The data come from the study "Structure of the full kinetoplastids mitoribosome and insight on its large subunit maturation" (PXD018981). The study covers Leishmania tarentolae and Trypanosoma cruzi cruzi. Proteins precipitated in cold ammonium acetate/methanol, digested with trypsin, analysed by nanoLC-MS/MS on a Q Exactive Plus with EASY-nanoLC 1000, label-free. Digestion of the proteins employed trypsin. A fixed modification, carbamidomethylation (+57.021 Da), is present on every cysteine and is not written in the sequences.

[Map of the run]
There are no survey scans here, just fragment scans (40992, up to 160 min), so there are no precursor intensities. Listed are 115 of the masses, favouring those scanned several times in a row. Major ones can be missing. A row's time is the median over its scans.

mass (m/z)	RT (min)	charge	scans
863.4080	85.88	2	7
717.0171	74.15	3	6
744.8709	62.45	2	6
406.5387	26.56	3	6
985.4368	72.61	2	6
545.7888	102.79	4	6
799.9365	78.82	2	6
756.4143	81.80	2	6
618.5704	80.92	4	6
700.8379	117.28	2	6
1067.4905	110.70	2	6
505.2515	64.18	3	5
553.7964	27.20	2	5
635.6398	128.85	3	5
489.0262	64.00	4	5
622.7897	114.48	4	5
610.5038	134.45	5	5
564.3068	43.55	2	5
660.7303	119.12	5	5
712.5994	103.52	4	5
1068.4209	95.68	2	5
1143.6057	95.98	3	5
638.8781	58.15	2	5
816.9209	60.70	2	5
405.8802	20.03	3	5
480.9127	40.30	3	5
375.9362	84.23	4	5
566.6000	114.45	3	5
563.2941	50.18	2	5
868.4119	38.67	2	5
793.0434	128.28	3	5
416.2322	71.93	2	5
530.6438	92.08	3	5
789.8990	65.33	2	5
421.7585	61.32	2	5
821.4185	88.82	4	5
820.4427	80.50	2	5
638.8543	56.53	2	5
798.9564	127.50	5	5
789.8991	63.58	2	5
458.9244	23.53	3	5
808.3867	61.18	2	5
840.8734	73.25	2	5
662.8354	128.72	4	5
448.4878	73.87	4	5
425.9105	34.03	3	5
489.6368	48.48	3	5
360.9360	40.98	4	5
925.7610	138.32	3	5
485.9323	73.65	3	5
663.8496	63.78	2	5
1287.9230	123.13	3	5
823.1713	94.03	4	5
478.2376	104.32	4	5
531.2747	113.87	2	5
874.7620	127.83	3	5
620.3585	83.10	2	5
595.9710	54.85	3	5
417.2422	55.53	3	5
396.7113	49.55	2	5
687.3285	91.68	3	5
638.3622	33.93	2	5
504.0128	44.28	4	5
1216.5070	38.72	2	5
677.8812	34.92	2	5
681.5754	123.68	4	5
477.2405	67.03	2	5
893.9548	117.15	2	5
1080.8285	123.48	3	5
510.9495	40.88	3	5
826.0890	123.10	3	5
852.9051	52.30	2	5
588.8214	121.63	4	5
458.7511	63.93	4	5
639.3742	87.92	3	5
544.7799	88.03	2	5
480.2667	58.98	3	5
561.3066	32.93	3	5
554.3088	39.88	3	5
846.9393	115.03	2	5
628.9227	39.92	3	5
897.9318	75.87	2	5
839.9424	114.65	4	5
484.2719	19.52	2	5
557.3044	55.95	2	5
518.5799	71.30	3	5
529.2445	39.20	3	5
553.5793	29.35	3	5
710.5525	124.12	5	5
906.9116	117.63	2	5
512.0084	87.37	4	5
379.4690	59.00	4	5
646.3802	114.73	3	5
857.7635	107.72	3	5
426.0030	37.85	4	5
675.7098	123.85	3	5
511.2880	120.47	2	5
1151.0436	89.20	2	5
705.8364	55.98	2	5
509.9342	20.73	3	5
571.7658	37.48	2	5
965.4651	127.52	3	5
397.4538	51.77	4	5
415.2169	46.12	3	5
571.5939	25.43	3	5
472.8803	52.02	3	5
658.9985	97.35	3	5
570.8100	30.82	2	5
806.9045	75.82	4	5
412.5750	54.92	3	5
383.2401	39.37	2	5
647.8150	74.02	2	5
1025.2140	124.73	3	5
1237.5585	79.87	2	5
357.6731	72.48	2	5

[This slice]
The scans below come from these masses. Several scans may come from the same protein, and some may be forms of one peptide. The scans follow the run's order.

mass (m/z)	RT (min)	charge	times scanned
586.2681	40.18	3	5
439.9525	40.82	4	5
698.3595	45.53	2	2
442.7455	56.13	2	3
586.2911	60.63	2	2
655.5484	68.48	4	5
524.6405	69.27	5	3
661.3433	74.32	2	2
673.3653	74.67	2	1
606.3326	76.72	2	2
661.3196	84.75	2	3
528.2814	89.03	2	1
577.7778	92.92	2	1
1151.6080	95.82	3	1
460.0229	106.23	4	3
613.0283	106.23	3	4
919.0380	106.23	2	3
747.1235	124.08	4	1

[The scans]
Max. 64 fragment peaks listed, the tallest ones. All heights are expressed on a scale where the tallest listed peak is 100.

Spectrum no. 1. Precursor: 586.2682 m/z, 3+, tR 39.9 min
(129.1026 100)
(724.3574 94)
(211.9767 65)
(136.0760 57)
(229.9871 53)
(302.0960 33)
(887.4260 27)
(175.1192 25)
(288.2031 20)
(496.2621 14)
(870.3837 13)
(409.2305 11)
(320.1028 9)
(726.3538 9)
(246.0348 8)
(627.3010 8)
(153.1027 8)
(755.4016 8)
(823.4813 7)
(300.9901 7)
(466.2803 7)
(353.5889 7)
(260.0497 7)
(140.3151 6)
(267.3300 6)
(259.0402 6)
What each peak is: y1 at 175.12, y3 at 409.23, y4 at 496.26, y5 at 627.30, y6 at 724.36, y7 at 887.43, b7 at 870.38, immonium Y at 136.08
Top hit: MKENETHYPMSPHR
Confidence: strong, 90%

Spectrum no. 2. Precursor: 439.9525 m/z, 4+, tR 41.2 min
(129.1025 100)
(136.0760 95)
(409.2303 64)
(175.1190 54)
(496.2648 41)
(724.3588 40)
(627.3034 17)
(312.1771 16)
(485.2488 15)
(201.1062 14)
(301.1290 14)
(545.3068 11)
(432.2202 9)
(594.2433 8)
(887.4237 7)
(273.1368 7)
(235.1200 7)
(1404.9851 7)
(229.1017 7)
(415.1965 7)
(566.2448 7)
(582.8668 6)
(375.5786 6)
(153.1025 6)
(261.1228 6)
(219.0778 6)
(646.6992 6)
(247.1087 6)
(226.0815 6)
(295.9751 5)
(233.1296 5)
Same neutral mass as scan 1, at another charge. Shared peaks include that scan's y1, y3, y4, y5, y6 and y7.
What each peak is: y1 at 175.12, y2 at 312.18, y3 at 409.23, y4 at 496.26, y5 at 627.30, y6 at 724.36, y7 at 887.42, PM-CO internal at 201.11, MS internal at 219.08, PM internal at 229.10, YP-CO internal at 233.13, PH internal at 235.12, YP internal at 261.12, HY-CO internal at 273.14, HY internal at 301.13, immonium Y at 136.08
Top hit: MKENETHYPMSPHR
Confidence: very strong, 98%

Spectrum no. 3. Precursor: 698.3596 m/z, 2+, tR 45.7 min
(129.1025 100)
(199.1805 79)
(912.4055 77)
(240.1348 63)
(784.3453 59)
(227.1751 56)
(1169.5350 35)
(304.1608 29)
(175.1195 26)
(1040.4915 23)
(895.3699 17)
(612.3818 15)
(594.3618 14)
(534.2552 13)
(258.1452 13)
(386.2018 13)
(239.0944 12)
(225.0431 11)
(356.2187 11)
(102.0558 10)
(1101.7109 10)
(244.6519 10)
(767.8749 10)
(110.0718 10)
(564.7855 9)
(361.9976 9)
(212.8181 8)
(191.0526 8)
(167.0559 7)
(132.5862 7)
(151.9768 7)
What each peak is: y1 at 175.12, y2 at 304.16, y4 at 534.26, y6 at 784.35, y7 at 912.41, y8 at 1040.49, y9 at 1169.54, b2 at 227.18, b3 at 356.22, b5 at 612.38, y7-NH3 at 895.37, b5-H2O at 594.36, a2 at 199.18, EK-H2O internal at 240.13, EK internal at 258.15, EKQ internal at 386.20, immonium E at 102.06
Top hit: LLEKQSYTEER
Confidence: very strong, 99%

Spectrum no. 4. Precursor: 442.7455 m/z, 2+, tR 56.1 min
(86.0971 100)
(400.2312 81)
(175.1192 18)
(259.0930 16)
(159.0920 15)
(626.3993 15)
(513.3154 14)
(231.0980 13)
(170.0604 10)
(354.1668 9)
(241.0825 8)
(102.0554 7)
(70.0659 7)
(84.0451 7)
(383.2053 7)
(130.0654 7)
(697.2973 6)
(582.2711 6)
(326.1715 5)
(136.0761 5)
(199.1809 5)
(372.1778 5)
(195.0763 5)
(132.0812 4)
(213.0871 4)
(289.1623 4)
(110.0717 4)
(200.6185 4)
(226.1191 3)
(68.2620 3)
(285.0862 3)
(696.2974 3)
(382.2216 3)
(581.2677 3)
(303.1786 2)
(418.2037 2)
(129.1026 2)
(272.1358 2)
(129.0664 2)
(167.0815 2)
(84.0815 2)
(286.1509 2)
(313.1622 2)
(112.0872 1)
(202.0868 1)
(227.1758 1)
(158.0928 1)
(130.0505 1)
What each peak is: y1 at 175.12, y2 at 303.18, y3 at 400.23, y4 at 513.32, y5 at 626.40, b2 at 259.09, b3 at 372.18, y1-NH3 at 158.09, y2-NH3 at 286.15, y3-H2O at 382.22, y3-NH3 at 383.21, b2-H2O at 241.08, b3-H2O at 354.17, a1 at 102.06, a2 at 231.10, LL-CO internal at 199.18, PQ internal at 226.12, LL internal at 227.18, immonium P at 70.07, immonium E-H2O at 84.05, immonium L/I at 86.10, immonium R-NH3 at 112.09
Top hit: EELLPQR
Confidence: very strong, 99%

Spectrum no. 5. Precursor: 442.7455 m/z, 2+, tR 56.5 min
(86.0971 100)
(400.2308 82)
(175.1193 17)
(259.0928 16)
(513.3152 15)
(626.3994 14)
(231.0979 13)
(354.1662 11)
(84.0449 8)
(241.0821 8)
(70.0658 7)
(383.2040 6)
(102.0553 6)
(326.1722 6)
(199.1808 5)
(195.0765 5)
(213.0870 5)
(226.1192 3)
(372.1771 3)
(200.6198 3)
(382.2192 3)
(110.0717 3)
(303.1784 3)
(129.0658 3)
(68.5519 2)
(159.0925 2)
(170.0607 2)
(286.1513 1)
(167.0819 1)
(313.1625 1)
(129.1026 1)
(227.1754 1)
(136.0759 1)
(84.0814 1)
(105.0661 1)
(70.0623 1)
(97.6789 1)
Same precursor as scan 4 and at about the same time. Shared peaks include that scan's b2, b3, y1, y2, y3, y4 and y5.
What each peak is: y1 at 175.12, y2 at 303.18, y3 at 400.23, y4 at 513.32, y5 at 626.40, b2 at 259.09, b3 at 372.18, y2-NH3 at 286.15, y3-H2O at 382.22, y3-NH3 at 383.20, b2-H2O at 241.08, b3-H2O at 354.17, a1 at 102.06, a2 at 231.10, LL-CO internal at 199.18, PQ internal at 226.12, LL internal at 227.18, immonium P at 70.07, immonium E-H2O at 84.04, immonium L/I at 86.10
Top hit: EELLPQR
Confidence: very strong, 99%

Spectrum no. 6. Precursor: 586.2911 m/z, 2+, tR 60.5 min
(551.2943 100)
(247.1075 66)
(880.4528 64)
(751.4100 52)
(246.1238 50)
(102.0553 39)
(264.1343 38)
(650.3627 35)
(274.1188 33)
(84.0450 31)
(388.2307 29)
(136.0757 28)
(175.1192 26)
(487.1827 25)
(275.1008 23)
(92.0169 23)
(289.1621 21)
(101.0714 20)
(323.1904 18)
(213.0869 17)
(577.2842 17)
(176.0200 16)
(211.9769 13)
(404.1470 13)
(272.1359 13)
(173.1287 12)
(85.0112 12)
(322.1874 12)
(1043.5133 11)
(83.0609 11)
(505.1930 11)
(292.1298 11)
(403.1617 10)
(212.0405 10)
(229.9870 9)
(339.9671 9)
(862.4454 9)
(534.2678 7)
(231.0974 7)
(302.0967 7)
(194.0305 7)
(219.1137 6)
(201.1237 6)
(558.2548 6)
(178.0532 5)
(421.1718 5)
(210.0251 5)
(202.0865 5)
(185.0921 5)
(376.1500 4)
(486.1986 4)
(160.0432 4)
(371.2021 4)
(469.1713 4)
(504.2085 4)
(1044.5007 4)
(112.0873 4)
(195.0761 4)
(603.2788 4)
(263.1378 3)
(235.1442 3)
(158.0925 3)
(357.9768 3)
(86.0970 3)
What each peak is: y1 at 175.12, y2 at 289.16, y3 at 388.23, y4 at 551.29, y5 at 650.36, y6 at 751.41, y7 at 880.45, y8 at 1043.51, b2 at 292.13, b3 at 421.17, y1-NH3 at 158.09, y2-NH3 at 272.14, y3-NH3 at 371.20, y4-NH3 at 534.27, y7-H2O at 862.45, b2-H2O at 274.12, b2-NH3 at 275.10, b3-H2O at 403.16, b3-NH3 at 404.15, b4-H2O at 504.21, b4-NH3 at 505.19, b5-H2O at 603.28, a1 at 101.07, a2 at 264.13, parent-H2O²⁺ at 577.28, TV-CO internal at 173.13, TV internal at 201.12, ET-H2O internal at 213.09, ET internal at 231.10, VY-CO internal at 235.14, VY internal at 263.14, immonium E-H2O at 84.05, immonium E at 102.06, immonium R-NH3 at 112.09, immonium Y at 136.08
Top hit: QYETVYVNR
Confidence: very strong, 99%

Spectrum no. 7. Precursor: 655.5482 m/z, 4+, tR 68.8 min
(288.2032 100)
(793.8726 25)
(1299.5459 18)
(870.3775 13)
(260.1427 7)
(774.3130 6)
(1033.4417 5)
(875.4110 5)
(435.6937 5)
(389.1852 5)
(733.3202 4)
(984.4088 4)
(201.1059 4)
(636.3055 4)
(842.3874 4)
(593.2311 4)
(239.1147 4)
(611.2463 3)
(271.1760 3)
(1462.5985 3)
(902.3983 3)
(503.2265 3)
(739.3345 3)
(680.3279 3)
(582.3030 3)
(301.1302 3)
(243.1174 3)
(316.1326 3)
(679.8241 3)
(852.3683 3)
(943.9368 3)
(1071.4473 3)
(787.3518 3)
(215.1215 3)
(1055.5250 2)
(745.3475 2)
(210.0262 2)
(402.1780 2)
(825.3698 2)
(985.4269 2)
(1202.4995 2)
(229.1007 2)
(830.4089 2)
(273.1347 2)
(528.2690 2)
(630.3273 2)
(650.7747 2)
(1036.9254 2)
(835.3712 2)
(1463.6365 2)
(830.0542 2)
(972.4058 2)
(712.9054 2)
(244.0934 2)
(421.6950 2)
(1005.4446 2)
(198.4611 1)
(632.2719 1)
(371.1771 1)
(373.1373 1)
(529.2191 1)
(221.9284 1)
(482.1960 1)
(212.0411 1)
What each peak is: y2 at 288.20, y10²⁺ at 636.31, y11²⁺ at 679.82, y12²⁺ at 745.35, y13²⁺ at 793.87, y14²⁺ at 875.41, y15²⁺ at 943.94, y19³⁺ at 787.35, y20³⁺ at 830.05, b2 at 260.14, b3 at 389.19, b4 at 503.23, b5 at 632.27, b6 at 733.32, b7 at 870.38, b7²⁺ at 435.69, b8 at 1033.44, y2-NH3 at 271.18, b2-NH3 at 243.12, b3-H2O at 371.18, b7-H2O at 852.37, a7 at 842.39, a8 at 1005.44, PM-CO internal at 201.11, PM internal at 229.10, TH internal at 239.11, EN internal at 244.09, HY-CO internal at 273.13, HY internal at 301.13, PMS internal at 316.13, ENE internal at 373.14, THY internal at 402.18, NETH internal at 482.20, HYPM internal at 529.22, y11²⁺+i at 680.33
Top hit: MKENETHYPMSPHREGEYDLR
Confidence: very strong, 99%

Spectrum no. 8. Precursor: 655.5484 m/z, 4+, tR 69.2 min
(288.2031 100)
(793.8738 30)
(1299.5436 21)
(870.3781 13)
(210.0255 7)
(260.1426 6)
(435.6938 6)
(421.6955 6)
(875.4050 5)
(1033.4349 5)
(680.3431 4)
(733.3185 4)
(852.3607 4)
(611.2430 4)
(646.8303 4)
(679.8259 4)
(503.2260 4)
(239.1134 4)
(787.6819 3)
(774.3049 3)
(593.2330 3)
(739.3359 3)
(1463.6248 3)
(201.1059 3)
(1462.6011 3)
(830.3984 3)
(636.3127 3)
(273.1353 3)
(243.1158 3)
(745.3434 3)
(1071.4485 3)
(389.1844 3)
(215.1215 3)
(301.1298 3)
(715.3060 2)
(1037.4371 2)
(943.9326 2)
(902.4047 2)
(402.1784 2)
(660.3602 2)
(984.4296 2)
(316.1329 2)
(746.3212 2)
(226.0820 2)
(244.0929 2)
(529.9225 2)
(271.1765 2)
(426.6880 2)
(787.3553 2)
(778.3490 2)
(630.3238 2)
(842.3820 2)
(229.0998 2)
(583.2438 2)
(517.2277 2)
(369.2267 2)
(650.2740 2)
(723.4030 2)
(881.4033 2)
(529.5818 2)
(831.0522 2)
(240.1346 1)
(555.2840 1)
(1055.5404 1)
The same precursor as scan 7 and at about the same time. The peaks in common include that scan's y2, y10²⁺, y11²⁺, y12²⁺, y13²⁺, y14²⁺, y15²⁺ and y19³⁺.
What each peak is: y2 at 288.20, y7 at 881.40, y10²⁺ at 636.31, y11²⁺ at 679.83, y12²⁺ at 745.34, y13²⁺ at 793.87, y13³⁺ at 529.58, y14²⁺ at 875.41, y15²⁺ at 943.93, y19³⁺ at 787.36, b2 at 260.14, b3 at 389.18, b4 at 503.23, b6 at 733.32, b7 at 870.38, b7²⁺ at 435.69, b8 at 1033.43, b8²⁺ at 517.23, y2-NH3 at 271.18, b2-NH3 at 243.12, b6-H2O at 715.31, b7-H2O at 852.36, b7-H2O²⁺ at 426.69, a7 at 842.38, PM-CO internal at 201.11, EN-H2O internal at 226.08, PM internal at 229.10, TH internal at 239.11, EN internal at 244.09, HY-CO internal at 273.14, HY internal at 301.13, PMS internal at 316.13, THY internal at 402.18
Top hit: MKENETHYPMSPHREGEYDLR
Confidence: very strong, 99%

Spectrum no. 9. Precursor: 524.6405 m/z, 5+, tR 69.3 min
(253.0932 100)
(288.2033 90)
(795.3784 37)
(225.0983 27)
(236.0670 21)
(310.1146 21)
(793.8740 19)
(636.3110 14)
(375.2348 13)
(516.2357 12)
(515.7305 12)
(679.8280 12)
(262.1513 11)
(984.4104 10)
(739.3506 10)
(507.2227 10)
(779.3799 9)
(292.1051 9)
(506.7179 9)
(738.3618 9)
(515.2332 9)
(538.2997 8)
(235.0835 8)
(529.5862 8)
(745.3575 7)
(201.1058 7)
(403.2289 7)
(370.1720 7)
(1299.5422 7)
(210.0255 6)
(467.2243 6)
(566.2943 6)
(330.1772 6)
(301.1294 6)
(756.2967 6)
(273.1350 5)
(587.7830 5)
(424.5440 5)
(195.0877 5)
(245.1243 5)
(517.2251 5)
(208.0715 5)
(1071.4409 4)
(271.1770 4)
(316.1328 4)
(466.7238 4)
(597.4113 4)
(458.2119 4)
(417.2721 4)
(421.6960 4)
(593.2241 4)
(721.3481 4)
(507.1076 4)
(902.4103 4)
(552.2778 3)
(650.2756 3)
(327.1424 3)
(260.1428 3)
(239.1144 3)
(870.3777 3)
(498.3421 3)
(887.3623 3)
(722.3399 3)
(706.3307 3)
The same neutral mass as scan 8, at another charge and at about the same time. The peaks in common include that scan's b2, b7, b8²⁺, y2, y10²⁺, y11²⁺, y13²⁺ and y13³⁺.
What each peak is: y2 at 288.20, y3 at 403.23, y4 at 566.29, y9²⁺ at 587.78, y10²⁺ at 636.31, y10³⁺ at 424.54, y11²⁺ at 679.83, y13²⁺ at 793.87, y13³⁺ at 529.59, y17³⁺ at 706.33, b2 at 260.14, b7 at 870.38, b8²⁺ at 517.23, y2-NH3 at 271.18, PMS internal at 316.13
Top hit: MKENETHYPMSPHREGEYDLR
Confidence: very strong, 99%

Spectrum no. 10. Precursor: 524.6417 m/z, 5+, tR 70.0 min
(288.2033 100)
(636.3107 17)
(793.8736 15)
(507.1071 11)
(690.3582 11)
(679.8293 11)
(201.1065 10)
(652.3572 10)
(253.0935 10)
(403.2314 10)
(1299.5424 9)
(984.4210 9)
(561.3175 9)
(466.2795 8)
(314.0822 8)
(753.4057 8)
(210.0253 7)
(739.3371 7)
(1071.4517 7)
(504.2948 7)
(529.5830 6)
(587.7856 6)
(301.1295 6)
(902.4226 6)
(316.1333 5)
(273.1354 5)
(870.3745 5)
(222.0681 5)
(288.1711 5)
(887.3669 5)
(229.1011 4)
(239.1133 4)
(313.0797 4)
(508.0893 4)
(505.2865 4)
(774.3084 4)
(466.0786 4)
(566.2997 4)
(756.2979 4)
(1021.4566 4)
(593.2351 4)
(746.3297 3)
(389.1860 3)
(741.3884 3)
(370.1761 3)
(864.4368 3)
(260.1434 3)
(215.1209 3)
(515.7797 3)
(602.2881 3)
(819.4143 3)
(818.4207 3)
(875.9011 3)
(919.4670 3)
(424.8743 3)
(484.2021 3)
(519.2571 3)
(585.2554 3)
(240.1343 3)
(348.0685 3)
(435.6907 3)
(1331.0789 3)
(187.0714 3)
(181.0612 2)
Same precursor as scan 9. The peaks in common include that scan's y2, y3, y4, y9²⁺, y10²⁺, y11²⁺, y13²⁺ and y13³⁺.
What each peak is: y2 at 288.20, y3 at 403.23, y4 at 566.30, y8²⁺ at 519.26, y9²⁺ at 587.79, y10²⁺ at 636.31, y11²⁺ at 679.83, y13²⁺ at 793.87, y13³⁺ at 529.58, b2 at 260.14, b3 at 389.19, b7 at 870.37, b7²⁺ at 435.69, EG internal at 187.07, PM-CO internal at 201.11, PM internal at 229.10, TH internal at 239.11, HY-CO internal at 273.14, HY internal at 301.13, PMS internal at 316.13
Top hit: MKENETHYPMSPHREGEYDLR
Confidence: very strong, 99%
Likely interfering peptide: RYLAGEQTWYKR/3 at m/z 524.28, with y3 at 466.28, b4 at 504.29, b5 at 561.32, y4 at 652.36, b6 at 690.36, y5 at 753.41, b7 at 818.42, b8 at 919.47

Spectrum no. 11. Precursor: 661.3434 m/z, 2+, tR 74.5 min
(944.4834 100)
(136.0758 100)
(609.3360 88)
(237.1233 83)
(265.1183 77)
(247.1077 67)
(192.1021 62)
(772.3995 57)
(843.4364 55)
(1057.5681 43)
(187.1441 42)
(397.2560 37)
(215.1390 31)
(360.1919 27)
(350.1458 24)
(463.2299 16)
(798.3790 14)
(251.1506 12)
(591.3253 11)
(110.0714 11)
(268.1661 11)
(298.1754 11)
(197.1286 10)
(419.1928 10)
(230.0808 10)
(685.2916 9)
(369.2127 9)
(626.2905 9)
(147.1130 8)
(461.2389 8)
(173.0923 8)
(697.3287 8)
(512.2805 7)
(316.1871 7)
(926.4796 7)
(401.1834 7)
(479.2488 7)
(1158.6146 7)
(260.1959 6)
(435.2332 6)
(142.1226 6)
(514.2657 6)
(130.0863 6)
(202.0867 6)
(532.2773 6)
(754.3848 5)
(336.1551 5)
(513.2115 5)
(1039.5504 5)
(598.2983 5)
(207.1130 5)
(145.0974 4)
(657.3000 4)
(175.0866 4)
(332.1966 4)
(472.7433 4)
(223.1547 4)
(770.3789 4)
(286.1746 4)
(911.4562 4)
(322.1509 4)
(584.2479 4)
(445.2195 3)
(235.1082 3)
What each peak is: y1 at 147.11, y2 at 260.20, y3 at 397.26, y4 at 512.28, y5 at 609.34, y6 at 772.40, y7 at 843.44, y8 at 944.48, y8²⁺ at 472.74, y9 at 1057.57, y10 at 1158.61, b2 at 265.12, b4 at 479.25, y1-NH3 at 130.09, y5-H2O at 591.33, y6-H2O at 754.38, y8-H2O at 926.48, y9-H2O at 1039.55, b2-H2O at 247.11, b3-H2O at 360.19, b4-H2O at 461.24, b5-H2O at 532.28, a2 at 237.12, TA-CO internal at 145.10, TA internal at 173.09, TI-CO internal at 187.14, TI-H2O internal at 197.13, AY-CO internal at 207.11, TI internal at 215.14, HI-CO internal at 223.15, AY internal at 235.11, HI internal at 251.15, ITA-H2O internal at 268.17, ITA internal at 286.17, TIT-H2O internal at 298.18, TIT internal at 316.19, TAY internal at 336.16, PDH internal at 350.15, PDHI internal at 463.23, YPDH internal at 513.21, immonium H at 110.07, immonium Y at 136.08
Top hit: YTITAYPDHIK
Confidence: very strong, 99%

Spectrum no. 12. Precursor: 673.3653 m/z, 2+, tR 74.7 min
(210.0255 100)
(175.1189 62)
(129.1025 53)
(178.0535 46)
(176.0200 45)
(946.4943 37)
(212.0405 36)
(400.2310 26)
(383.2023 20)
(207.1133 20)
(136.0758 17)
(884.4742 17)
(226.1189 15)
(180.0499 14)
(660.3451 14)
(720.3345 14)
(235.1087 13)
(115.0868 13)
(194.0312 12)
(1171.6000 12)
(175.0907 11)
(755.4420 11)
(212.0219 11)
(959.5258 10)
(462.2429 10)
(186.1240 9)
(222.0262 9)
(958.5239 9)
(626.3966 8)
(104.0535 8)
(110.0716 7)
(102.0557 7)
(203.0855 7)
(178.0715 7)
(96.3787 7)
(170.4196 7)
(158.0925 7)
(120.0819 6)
Against scan 4, this peptide measures about 461.24 Da heavier. Recurring here: that scan's y1, y3 and y5. Moved by the same mass: scan 4's b2 to 720.33 (b6 here).
What each peak is: y1 at 175.12, y3 at 400.23, y5 at 626.40, y6 at 755.44, y7 at 884.47, b2 at 235.11, b4 at 462.24, b6 at 720.33, b8 at 946.49, b10 at 1171.60, y1-NH3 at 158.09, y3-NH3 at 383.20, a2 at 207.11, immonium E at 102.06, immonium F at 120.08
Top hit: SFAREELLPQR
Confidence: very strong, 99%

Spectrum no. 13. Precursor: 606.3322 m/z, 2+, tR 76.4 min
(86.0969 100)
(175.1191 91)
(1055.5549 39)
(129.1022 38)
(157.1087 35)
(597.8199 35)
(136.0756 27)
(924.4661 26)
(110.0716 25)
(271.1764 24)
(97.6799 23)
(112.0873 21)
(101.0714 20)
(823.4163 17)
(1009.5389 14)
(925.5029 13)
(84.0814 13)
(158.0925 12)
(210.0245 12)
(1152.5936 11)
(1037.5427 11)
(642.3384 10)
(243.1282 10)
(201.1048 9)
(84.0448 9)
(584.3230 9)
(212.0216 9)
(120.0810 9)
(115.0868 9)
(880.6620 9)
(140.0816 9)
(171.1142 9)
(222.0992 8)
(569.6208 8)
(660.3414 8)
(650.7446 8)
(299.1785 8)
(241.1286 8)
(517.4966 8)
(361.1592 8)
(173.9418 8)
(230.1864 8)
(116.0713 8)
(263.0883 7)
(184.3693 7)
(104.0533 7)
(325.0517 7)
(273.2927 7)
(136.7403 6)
What each peak is: y1 at 175.12, y9 at 1055.55, b6 at 660.34, b7 at 823.42, b8 at 924.47, b9 at 1037.54, y1-H2O at 157.11, y1-NH3 at 158.09, y2-NH3 at 271.18, b6-H2O at 642.34, parent-NH3²⁺ at 597.82, immonium L/I at 86.10, immonium M at 104.05, immonium R-NH3 at 112.09, immonium Y at 136.08
Top hit: RMALSTYTLR
Confidence: very strong, 99%

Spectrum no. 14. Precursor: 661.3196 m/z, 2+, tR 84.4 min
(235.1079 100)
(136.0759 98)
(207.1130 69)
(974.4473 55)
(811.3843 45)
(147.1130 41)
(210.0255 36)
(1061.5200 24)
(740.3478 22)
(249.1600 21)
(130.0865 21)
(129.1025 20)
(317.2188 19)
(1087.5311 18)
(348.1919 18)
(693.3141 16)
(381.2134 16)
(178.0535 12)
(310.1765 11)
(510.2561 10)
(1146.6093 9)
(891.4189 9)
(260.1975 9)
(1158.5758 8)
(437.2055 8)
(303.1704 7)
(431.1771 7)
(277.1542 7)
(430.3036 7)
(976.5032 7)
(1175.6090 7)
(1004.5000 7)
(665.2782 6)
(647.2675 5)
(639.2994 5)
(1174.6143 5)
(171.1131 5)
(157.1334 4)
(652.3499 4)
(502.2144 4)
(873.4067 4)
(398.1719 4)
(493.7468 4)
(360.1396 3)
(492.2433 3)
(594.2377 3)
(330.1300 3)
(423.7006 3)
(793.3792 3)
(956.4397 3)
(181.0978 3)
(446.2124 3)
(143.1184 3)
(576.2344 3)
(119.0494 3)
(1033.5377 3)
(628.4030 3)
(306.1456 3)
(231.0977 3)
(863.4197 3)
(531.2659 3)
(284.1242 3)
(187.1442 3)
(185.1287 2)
What each peak is: y1 at 147.11, y2 at 310.18, y3 at 381.21, y4 at 510.26, y5 at 639.30, y6 at 740.35, y7 at 811.38, y8 at 974.45, y9 at 1087.53, y10 at 1158.58, b2 at 235.11, b3 at 348.19, y1-H2O at 129.10, y1-NH3 at 130.09, y4-H2O at 492.24, y7-H2O at 793.38, y8-H2O at 956.44, a2 at 207.11, AI-CO internal at 157.13, AI internal at 185.13, TE internal at 231.10, IY-CO internal at 249.16, IY internal at 277.15, EEA internal at 330.13, TEE internal at 360.14, ATEE internal at 431.18, immonium Y at 136.08
Top hit: YAIYATEEAYK
Confidence: very strong, 99%
Likely interfering peptide: RMGFSNPTLGIK/2 at m/z 660.86, with y2 at 260.20, y3 at 317.22, y4 at 430.30, y6 at 628.40, b6 at 693.31, b8 at 891.42, b9 at 1004.50, b10 at 1061.52

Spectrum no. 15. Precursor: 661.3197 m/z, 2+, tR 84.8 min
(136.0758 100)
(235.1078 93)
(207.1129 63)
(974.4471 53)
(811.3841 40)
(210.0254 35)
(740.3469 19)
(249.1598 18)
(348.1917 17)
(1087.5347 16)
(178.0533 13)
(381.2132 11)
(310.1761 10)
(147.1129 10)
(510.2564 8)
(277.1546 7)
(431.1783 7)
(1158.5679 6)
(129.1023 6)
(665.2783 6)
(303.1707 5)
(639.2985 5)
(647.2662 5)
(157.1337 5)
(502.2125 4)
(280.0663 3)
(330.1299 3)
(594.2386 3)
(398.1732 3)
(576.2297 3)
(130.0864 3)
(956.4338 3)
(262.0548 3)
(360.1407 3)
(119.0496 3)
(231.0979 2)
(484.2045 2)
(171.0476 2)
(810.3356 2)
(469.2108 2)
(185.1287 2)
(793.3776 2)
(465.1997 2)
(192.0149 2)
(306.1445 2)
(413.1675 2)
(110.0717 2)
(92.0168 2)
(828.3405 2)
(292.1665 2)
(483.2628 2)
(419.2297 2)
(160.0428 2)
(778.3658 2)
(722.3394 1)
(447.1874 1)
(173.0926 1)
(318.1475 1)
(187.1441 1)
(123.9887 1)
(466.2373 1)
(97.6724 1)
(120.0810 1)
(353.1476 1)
Same precursor as scan 14 and at about the same time. Recurring here: that scan's y3, y4, y5, y6, y7, y8, y9 and y10.
What each peak is: y1 at 147.11, y2 at 310.18, y3 at 381.21, y4 at 510.26, y5 at 639.30, y6 at 740.35, y7 at 811.38, y8 at 974.45, y9 at 1087.53, y10 at 1158.57, b2 at 235.11, b3 at 348.19, y1-H2O at 129.10, y1-NH3 at 130.09, y2-H2O at 292.17, y6-H2O at 722.34, y7-H2O at 793.38, y8-H2O at 956.43, a2 at 207.11, AI-CO internal at 157.13, AT internal at 173.09, AI internal at 185.13, TE internal at 231.10, IY-CO internal at 249.16, IY internal at 277.15, EEA internal at 330.13, TEE internal at 360.14, AIYA internal at 419.23, ATEE internal at 431.18, YATE internal at 465.20, immonium Y at 136.08
Top hit: YAIYATEEAYK
Confidence: very strong, 99%

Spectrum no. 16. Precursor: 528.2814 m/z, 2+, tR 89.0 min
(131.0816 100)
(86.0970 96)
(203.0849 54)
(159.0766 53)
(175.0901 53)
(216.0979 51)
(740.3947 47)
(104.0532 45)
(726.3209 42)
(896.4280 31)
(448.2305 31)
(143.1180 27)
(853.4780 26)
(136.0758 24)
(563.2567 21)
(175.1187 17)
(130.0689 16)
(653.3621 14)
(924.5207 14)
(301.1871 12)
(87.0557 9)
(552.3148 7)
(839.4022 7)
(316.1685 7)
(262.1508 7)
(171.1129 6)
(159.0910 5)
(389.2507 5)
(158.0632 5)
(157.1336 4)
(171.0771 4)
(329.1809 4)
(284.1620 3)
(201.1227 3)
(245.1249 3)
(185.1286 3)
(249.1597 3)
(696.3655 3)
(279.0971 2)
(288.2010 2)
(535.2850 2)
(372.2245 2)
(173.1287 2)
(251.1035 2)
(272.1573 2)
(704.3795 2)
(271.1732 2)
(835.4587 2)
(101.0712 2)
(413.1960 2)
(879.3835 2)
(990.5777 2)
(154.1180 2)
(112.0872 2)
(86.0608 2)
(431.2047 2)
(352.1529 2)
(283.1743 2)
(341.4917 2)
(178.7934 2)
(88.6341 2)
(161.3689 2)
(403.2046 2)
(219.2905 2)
What each peak is: y1 at 175.12, y2 at 288.20, y3 at 389.25, y4 at 552.31, y5 at 653.36, y6 at 740.39, y7 at 853.48, y8 at 924.52, b2 at 203.08, b3 at 316.17, b4 at 403.20, y2-NH3 at 271.17, y3-NH3 at 372.22, y4-NH3 at 535.29, a2 at 175.09, AL-CO internal at 157.13, LS-CO internal at 173.13, AL internal at 185.13, LS internal at 201.12, STY internal at 352.15, immonium L/I at 86.10, immonium M at 104.05, immonium R-NH3 at 112.09, immonium Y at 136.08
Top hit: MALSTYTLR
Confidence: very strong, 99%
Likely interfering peptide: SAGLYDWSR/2 at m/z 527.75, with b2 at 159.08, b3 at 216.10, y2 at 262.15, b4 at 329.18, y3 at 448.23, y4 at 563.26, y5 at 726.32, y6 at 839.40, y7 at 896.43

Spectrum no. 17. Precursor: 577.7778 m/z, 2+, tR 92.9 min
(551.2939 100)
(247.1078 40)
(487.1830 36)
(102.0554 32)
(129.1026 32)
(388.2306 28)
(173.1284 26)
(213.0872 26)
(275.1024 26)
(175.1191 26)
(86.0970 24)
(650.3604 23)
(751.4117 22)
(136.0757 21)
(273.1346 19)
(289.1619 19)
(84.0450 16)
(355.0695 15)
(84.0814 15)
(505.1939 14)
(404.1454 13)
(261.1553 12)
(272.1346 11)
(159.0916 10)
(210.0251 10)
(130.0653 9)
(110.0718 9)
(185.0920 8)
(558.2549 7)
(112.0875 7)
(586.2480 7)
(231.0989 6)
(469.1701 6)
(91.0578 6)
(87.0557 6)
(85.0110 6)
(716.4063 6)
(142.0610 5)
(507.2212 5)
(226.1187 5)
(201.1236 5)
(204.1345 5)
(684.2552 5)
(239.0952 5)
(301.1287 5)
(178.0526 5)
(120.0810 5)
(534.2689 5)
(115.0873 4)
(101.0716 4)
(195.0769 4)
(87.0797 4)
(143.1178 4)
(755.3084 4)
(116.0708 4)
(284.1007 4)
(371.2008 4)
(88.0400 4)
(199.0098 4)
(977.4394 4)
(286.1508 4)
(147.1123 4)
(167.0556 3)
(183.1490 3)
Relative to scan 6, the neutral mass is about 17.03 Da lighter. Shared peaks include scan 6's y1, y2, y3, y4, y5 and y6. Moved by the same mass: that scan's b2 to 275.10, b3 to 404.15.
What each peak is: y1 at 175.12, y2 at 289.16, y3 at 388.23, y4 at 551.29, y5 at 650.36, y6 at 751.41, b2 at 275.10, b3 at 404.15, b4 at 505.19, y2-NH3 at 272.13, y3-NH3 at 371.20, y4-NH3 at 534.27, b4-H2O at 487.18, b5-H2O at 586.25, a1 at 84.05, a2 at 247.11, TV-CO internal at 173.13, TV internal at 201.12, ET-H2O internal at 213.09, ET internal at 231.10, immonium N at 87.06, immonium Q at 101.07, immonium E at 102.06, immonium R-NH3 at 112.09, immonium Y at 136.08
Top hit: [Gln->pyro-Glu]-QYETVYVNR
Confidence: very strong, 99%

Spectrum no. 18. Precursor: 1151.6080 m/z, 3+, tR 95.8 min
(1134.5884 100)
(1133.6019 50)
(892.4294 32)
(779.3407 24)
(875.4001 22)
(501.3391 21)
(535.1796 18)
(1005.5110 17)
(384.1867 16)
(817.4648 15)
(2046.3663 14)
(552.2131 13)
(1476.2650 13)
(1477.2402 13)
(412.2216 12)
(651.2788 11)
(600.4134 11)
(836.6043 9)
What each peak is: none made
Top hit: none found

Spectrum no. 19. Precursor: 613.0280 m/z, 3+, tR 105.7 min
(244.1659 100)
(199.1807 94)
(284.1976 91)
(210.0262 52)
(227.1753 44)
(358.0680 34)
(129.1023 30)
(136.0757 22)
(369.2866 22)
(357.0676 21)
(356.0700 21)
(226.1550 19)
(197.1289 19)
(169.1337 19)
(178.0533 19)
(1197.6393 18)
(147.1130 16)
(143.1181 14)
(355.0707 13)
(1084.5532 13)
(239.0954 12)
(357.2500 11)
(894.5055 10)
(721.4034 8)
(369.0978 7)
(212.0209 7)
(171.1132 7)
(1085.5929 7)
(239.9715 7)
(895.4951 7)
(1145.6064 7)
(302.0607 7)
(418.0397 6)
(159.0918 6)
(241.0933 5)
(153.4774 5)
What each peak is: y1 at 147.11, y2 at 244.17, y3 at 357.25, y8 at 894.51, y10 at 1145.61, b2 at 227.18, b3 at 284.20, y1-H2O at 129.10, y2-H2O at 226.16, a2 at 199.18, LG-CO internal at 143.12, PV-CO internal at 169.13, LG internal at 171.11, PV internal at 197.13
Top hit: LLGLPVVNHSIHAEIPK
Confidence: strong, 90%

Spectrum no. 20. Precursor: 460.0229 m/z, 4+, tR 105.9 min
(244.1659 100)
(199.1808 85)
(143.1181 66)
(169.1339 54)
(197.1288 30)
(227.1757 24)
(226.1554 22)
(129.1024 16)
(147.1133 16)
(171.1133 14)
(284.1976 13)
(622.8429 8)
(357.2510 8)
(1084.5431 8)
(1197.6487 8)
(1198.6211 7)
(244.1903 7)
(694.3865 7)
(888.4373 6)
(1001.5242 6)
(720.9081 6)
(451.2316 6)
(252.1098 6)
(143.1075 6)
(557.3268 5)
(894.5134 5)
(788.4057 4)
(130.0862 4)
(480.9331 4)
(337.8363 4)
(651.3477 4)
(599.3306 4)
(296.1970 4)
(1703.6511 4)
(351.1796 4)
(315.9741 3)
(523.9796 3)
The same neutral mass as scan 19, at another charge and at about the same time. Recurring here: scan 19's b2, b3, y1, y2, y3 and y8.
What each peak is: y1 at 147.11, y2 at 244.17, y3 at 357.25, y5 at 557.33, y6 at 694.39, y8 at 894.51, y11²⁺ at 622.84, y13²⁺ at 720.91, y13³⁺ at 480.93, b2 at 227.18, b3 at 284.20, y1-H2O at 129.10, y1-NH3 at 130.09, y2-H2O at 226.16, a2 at 199.18, LG-CO internal at 143.12, PV-CO internal at 169.13, LG internal at 171.11, PV internal at 197.13, NH internal at 252.11, PVV internal at 296.20, VNH internal at 351.18, IHAE internal at 451.23
Top hit: LLGLPVVNHSIHAEIPK
Confidence: very strong, 99%

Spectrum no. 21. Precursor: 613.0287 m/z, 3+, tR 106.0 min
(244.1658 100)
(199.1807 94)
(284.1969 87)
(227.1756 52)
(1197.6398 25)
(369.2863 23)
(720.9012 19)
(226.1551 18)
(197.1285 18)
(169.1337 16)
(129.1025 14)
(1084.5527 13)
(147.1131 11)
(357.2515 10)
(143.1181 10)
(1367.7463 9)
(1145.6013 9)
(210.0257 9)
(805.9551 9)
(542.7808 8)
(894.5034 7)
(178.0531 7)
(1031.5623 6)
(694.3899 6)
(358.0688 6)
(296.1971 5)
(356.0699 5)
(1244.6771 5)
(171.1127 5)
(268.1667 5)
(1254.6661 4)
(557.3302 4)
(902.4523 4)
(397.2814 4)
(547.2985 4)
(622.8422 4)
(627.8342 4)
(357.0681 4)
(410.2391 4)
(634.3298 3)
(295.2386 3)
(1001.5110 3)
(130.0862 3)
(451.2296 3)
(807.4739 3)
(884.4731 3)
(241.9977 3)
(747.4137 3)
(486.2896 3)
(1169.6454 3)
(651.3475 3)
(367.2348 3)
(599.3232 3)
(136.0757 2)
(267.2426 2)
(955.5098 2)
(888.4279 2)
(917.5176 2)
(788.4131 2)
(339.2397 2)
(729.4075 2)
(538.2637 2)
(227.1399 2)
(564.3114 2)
Same neutral mass as scan 20, at another charge and at about the same time. Shared peaks include scan 20's y1, y2, y3, y5, y6, y8, y11²⁺ and y13²⁺.
What each peak is: y1 at 147.11, y2 at 244.17, y3 at 357.25, y4 at 486.29, y5 at 557.33, y6 at 694.39, y7 at 807.47, y8 at 894.50, y9 at 1031.56, y10 at 1145.60, y11 at 1244.68, y11²⁺ at 622.84, y13²⁺ at 720.90, y15²⁺ at 805.96, b2 at 227.18, b3 at 284.20, b4 at 397.28, y1-H2O at 129.10, y1-NH3 at 130.09, y2-H2O at 226.16, y2-NH3 at 227.14, y3-H2O at 339.24, a2 at 199.18, a4 at 369.29, LG-CO internal at 143.12, PV-CO internal at 169.13, LG internal at 171.11, PV internal at 197.13, GLP internal at 268.17, PVV internal at 296.20, GLPV internal at 367.23, PVVN internal at 410.24, IHAE internal at 451.23, PVVNH internal at 547.30, PVVNHS internal at 634.33
Top hit: LLGLPVVNHSIHAEIPK
Confidence: very strong, 99%

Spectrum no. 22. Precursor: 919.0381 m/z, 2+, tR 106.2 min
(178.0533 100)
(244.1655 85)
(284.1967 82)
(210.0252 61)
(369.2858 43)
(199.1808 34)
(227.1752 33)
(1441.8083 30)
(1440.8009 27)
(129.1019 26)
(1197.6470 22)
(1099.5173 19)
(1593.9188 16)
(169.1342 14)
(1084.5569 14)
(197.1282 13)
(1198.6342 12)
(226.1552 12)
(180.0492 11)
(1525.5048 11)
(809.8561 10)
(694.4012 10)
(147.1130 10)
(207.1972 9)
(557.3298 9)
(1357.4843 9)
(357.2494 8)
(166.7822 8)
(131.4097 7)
Same neutral mass as scan 19, at another charge. Recurring here: scan 19's b2, b3, y1, y2 and y3.
What each peak is: y1 at 147.11, y2 at 244.17, y3 at 357.25, y5 at 557.33, y13 at 1440.80, b2 at 227.18, b3 at 284.20, b15 at 1593.92, y1-H2O at 129.10, y2-H2O at 226.16, a2 at 199.18, PV-CO internal at 169.13, PV internal at 197.13, y13+i at 1441.81
Top hit: LLGLPVVNHSIHAEIPK
Confidence: very strong, 99%

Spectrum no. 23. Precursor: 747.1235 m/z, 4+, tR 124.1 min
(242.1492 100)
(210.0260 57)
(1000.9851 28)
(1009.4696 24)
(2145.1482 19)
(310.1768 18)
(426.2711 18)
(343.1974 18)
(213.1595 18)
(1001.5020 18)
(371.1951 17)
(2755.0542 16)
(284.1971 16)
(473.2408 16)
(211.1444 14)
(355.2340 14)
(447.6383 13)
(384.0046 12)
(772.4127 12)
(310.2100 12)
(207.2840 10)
What each peak is: none made
Top hit: unknown

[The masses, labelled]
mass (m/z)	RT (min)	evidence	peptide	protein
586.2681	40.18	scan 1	MKENETHYPMSPHR	Ribosomal protein L9 domain-containing protein (A0A640K9C0)
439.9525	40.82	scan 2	MKENETHYPMSPHR	Ribosomal protein L9 domain-containing protein (A0A640K9C0)
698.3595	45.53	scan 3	LLEKQSYTEER	Ribosomal protein L9 domain-containing protein (A0A640K9C0)
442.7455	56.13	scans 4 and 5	EELLPQR	Ribosomal protein L9 domain-containing protein (A0A640K9C0)
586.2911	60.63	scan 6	QYETVYVNR	Ribosomal protein L9 domain-containing protein (A0A640K9C0)
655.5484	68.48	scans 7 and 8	MKENETHYPMSPHREGEYDLR	Ribosomal protein L9 domain-containing protein (A0A640K9C0)
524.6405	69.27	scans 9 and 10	MKENETHYPMSPHREGEYDLR	Ribosomal protein L9 domain-containing protein (A0A640K9C0)
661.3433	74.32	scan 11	YTITAYPDHIK	Ribosomal protein L9 domain-containing protein (A0A640K9C0)
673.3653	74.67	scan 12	SFAREELLPQR	Ribosomal protein L9 domain-containing protein (A0A640K9C0)
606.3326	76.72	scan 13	RMALSTYTLR	Ribosomal protein L9 domain-containing protein (A0A640K9C0)
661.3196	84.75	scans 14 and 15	YAIYATEEAYK	Ribosomal protein L9 domain-containing protein (A0A640K9C0)
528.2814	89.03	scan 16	MALSTYTLR	Ribosomal protein L9 domain-containing protein (A0A640K9C0)
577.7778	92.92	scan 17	[Gln->pyro-Glu]-QYETVYVNR	Ribosomal protein L9 domain-containing protein (A0A640K9C0)
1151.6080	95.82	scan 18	not assigned	-
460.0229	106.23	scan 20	LLGLPVVNHSIHAEIPK	Ribosomal protein L9 domain-containing protein (A0A640K9C0)
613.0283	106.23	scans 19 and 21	LLGLPVVNHSIHAEIPK	Ribosomal protein L9 domain-containing protein (A0A640K9C0)
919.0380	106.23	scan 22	LLGLPVVNHSIHAEIPK	Ribosomal protein L9 domain-containing protein (A0A640K9C0)
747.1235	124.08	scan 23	not assigned	-

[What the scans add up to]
- Scans 1, 2, 3, 4, 5, 6, 7, 8, 9, 10, 11, 12, 13, 14, 15, 16, 17, 19, 20, 21 and 22: 11 peptides of Ribosomal protein L9 domain-containing protein (LtaPh_0802300, A0A640K9C0). These scans cover residues 54-95, 133-180 and 188-198 of its 262 residues.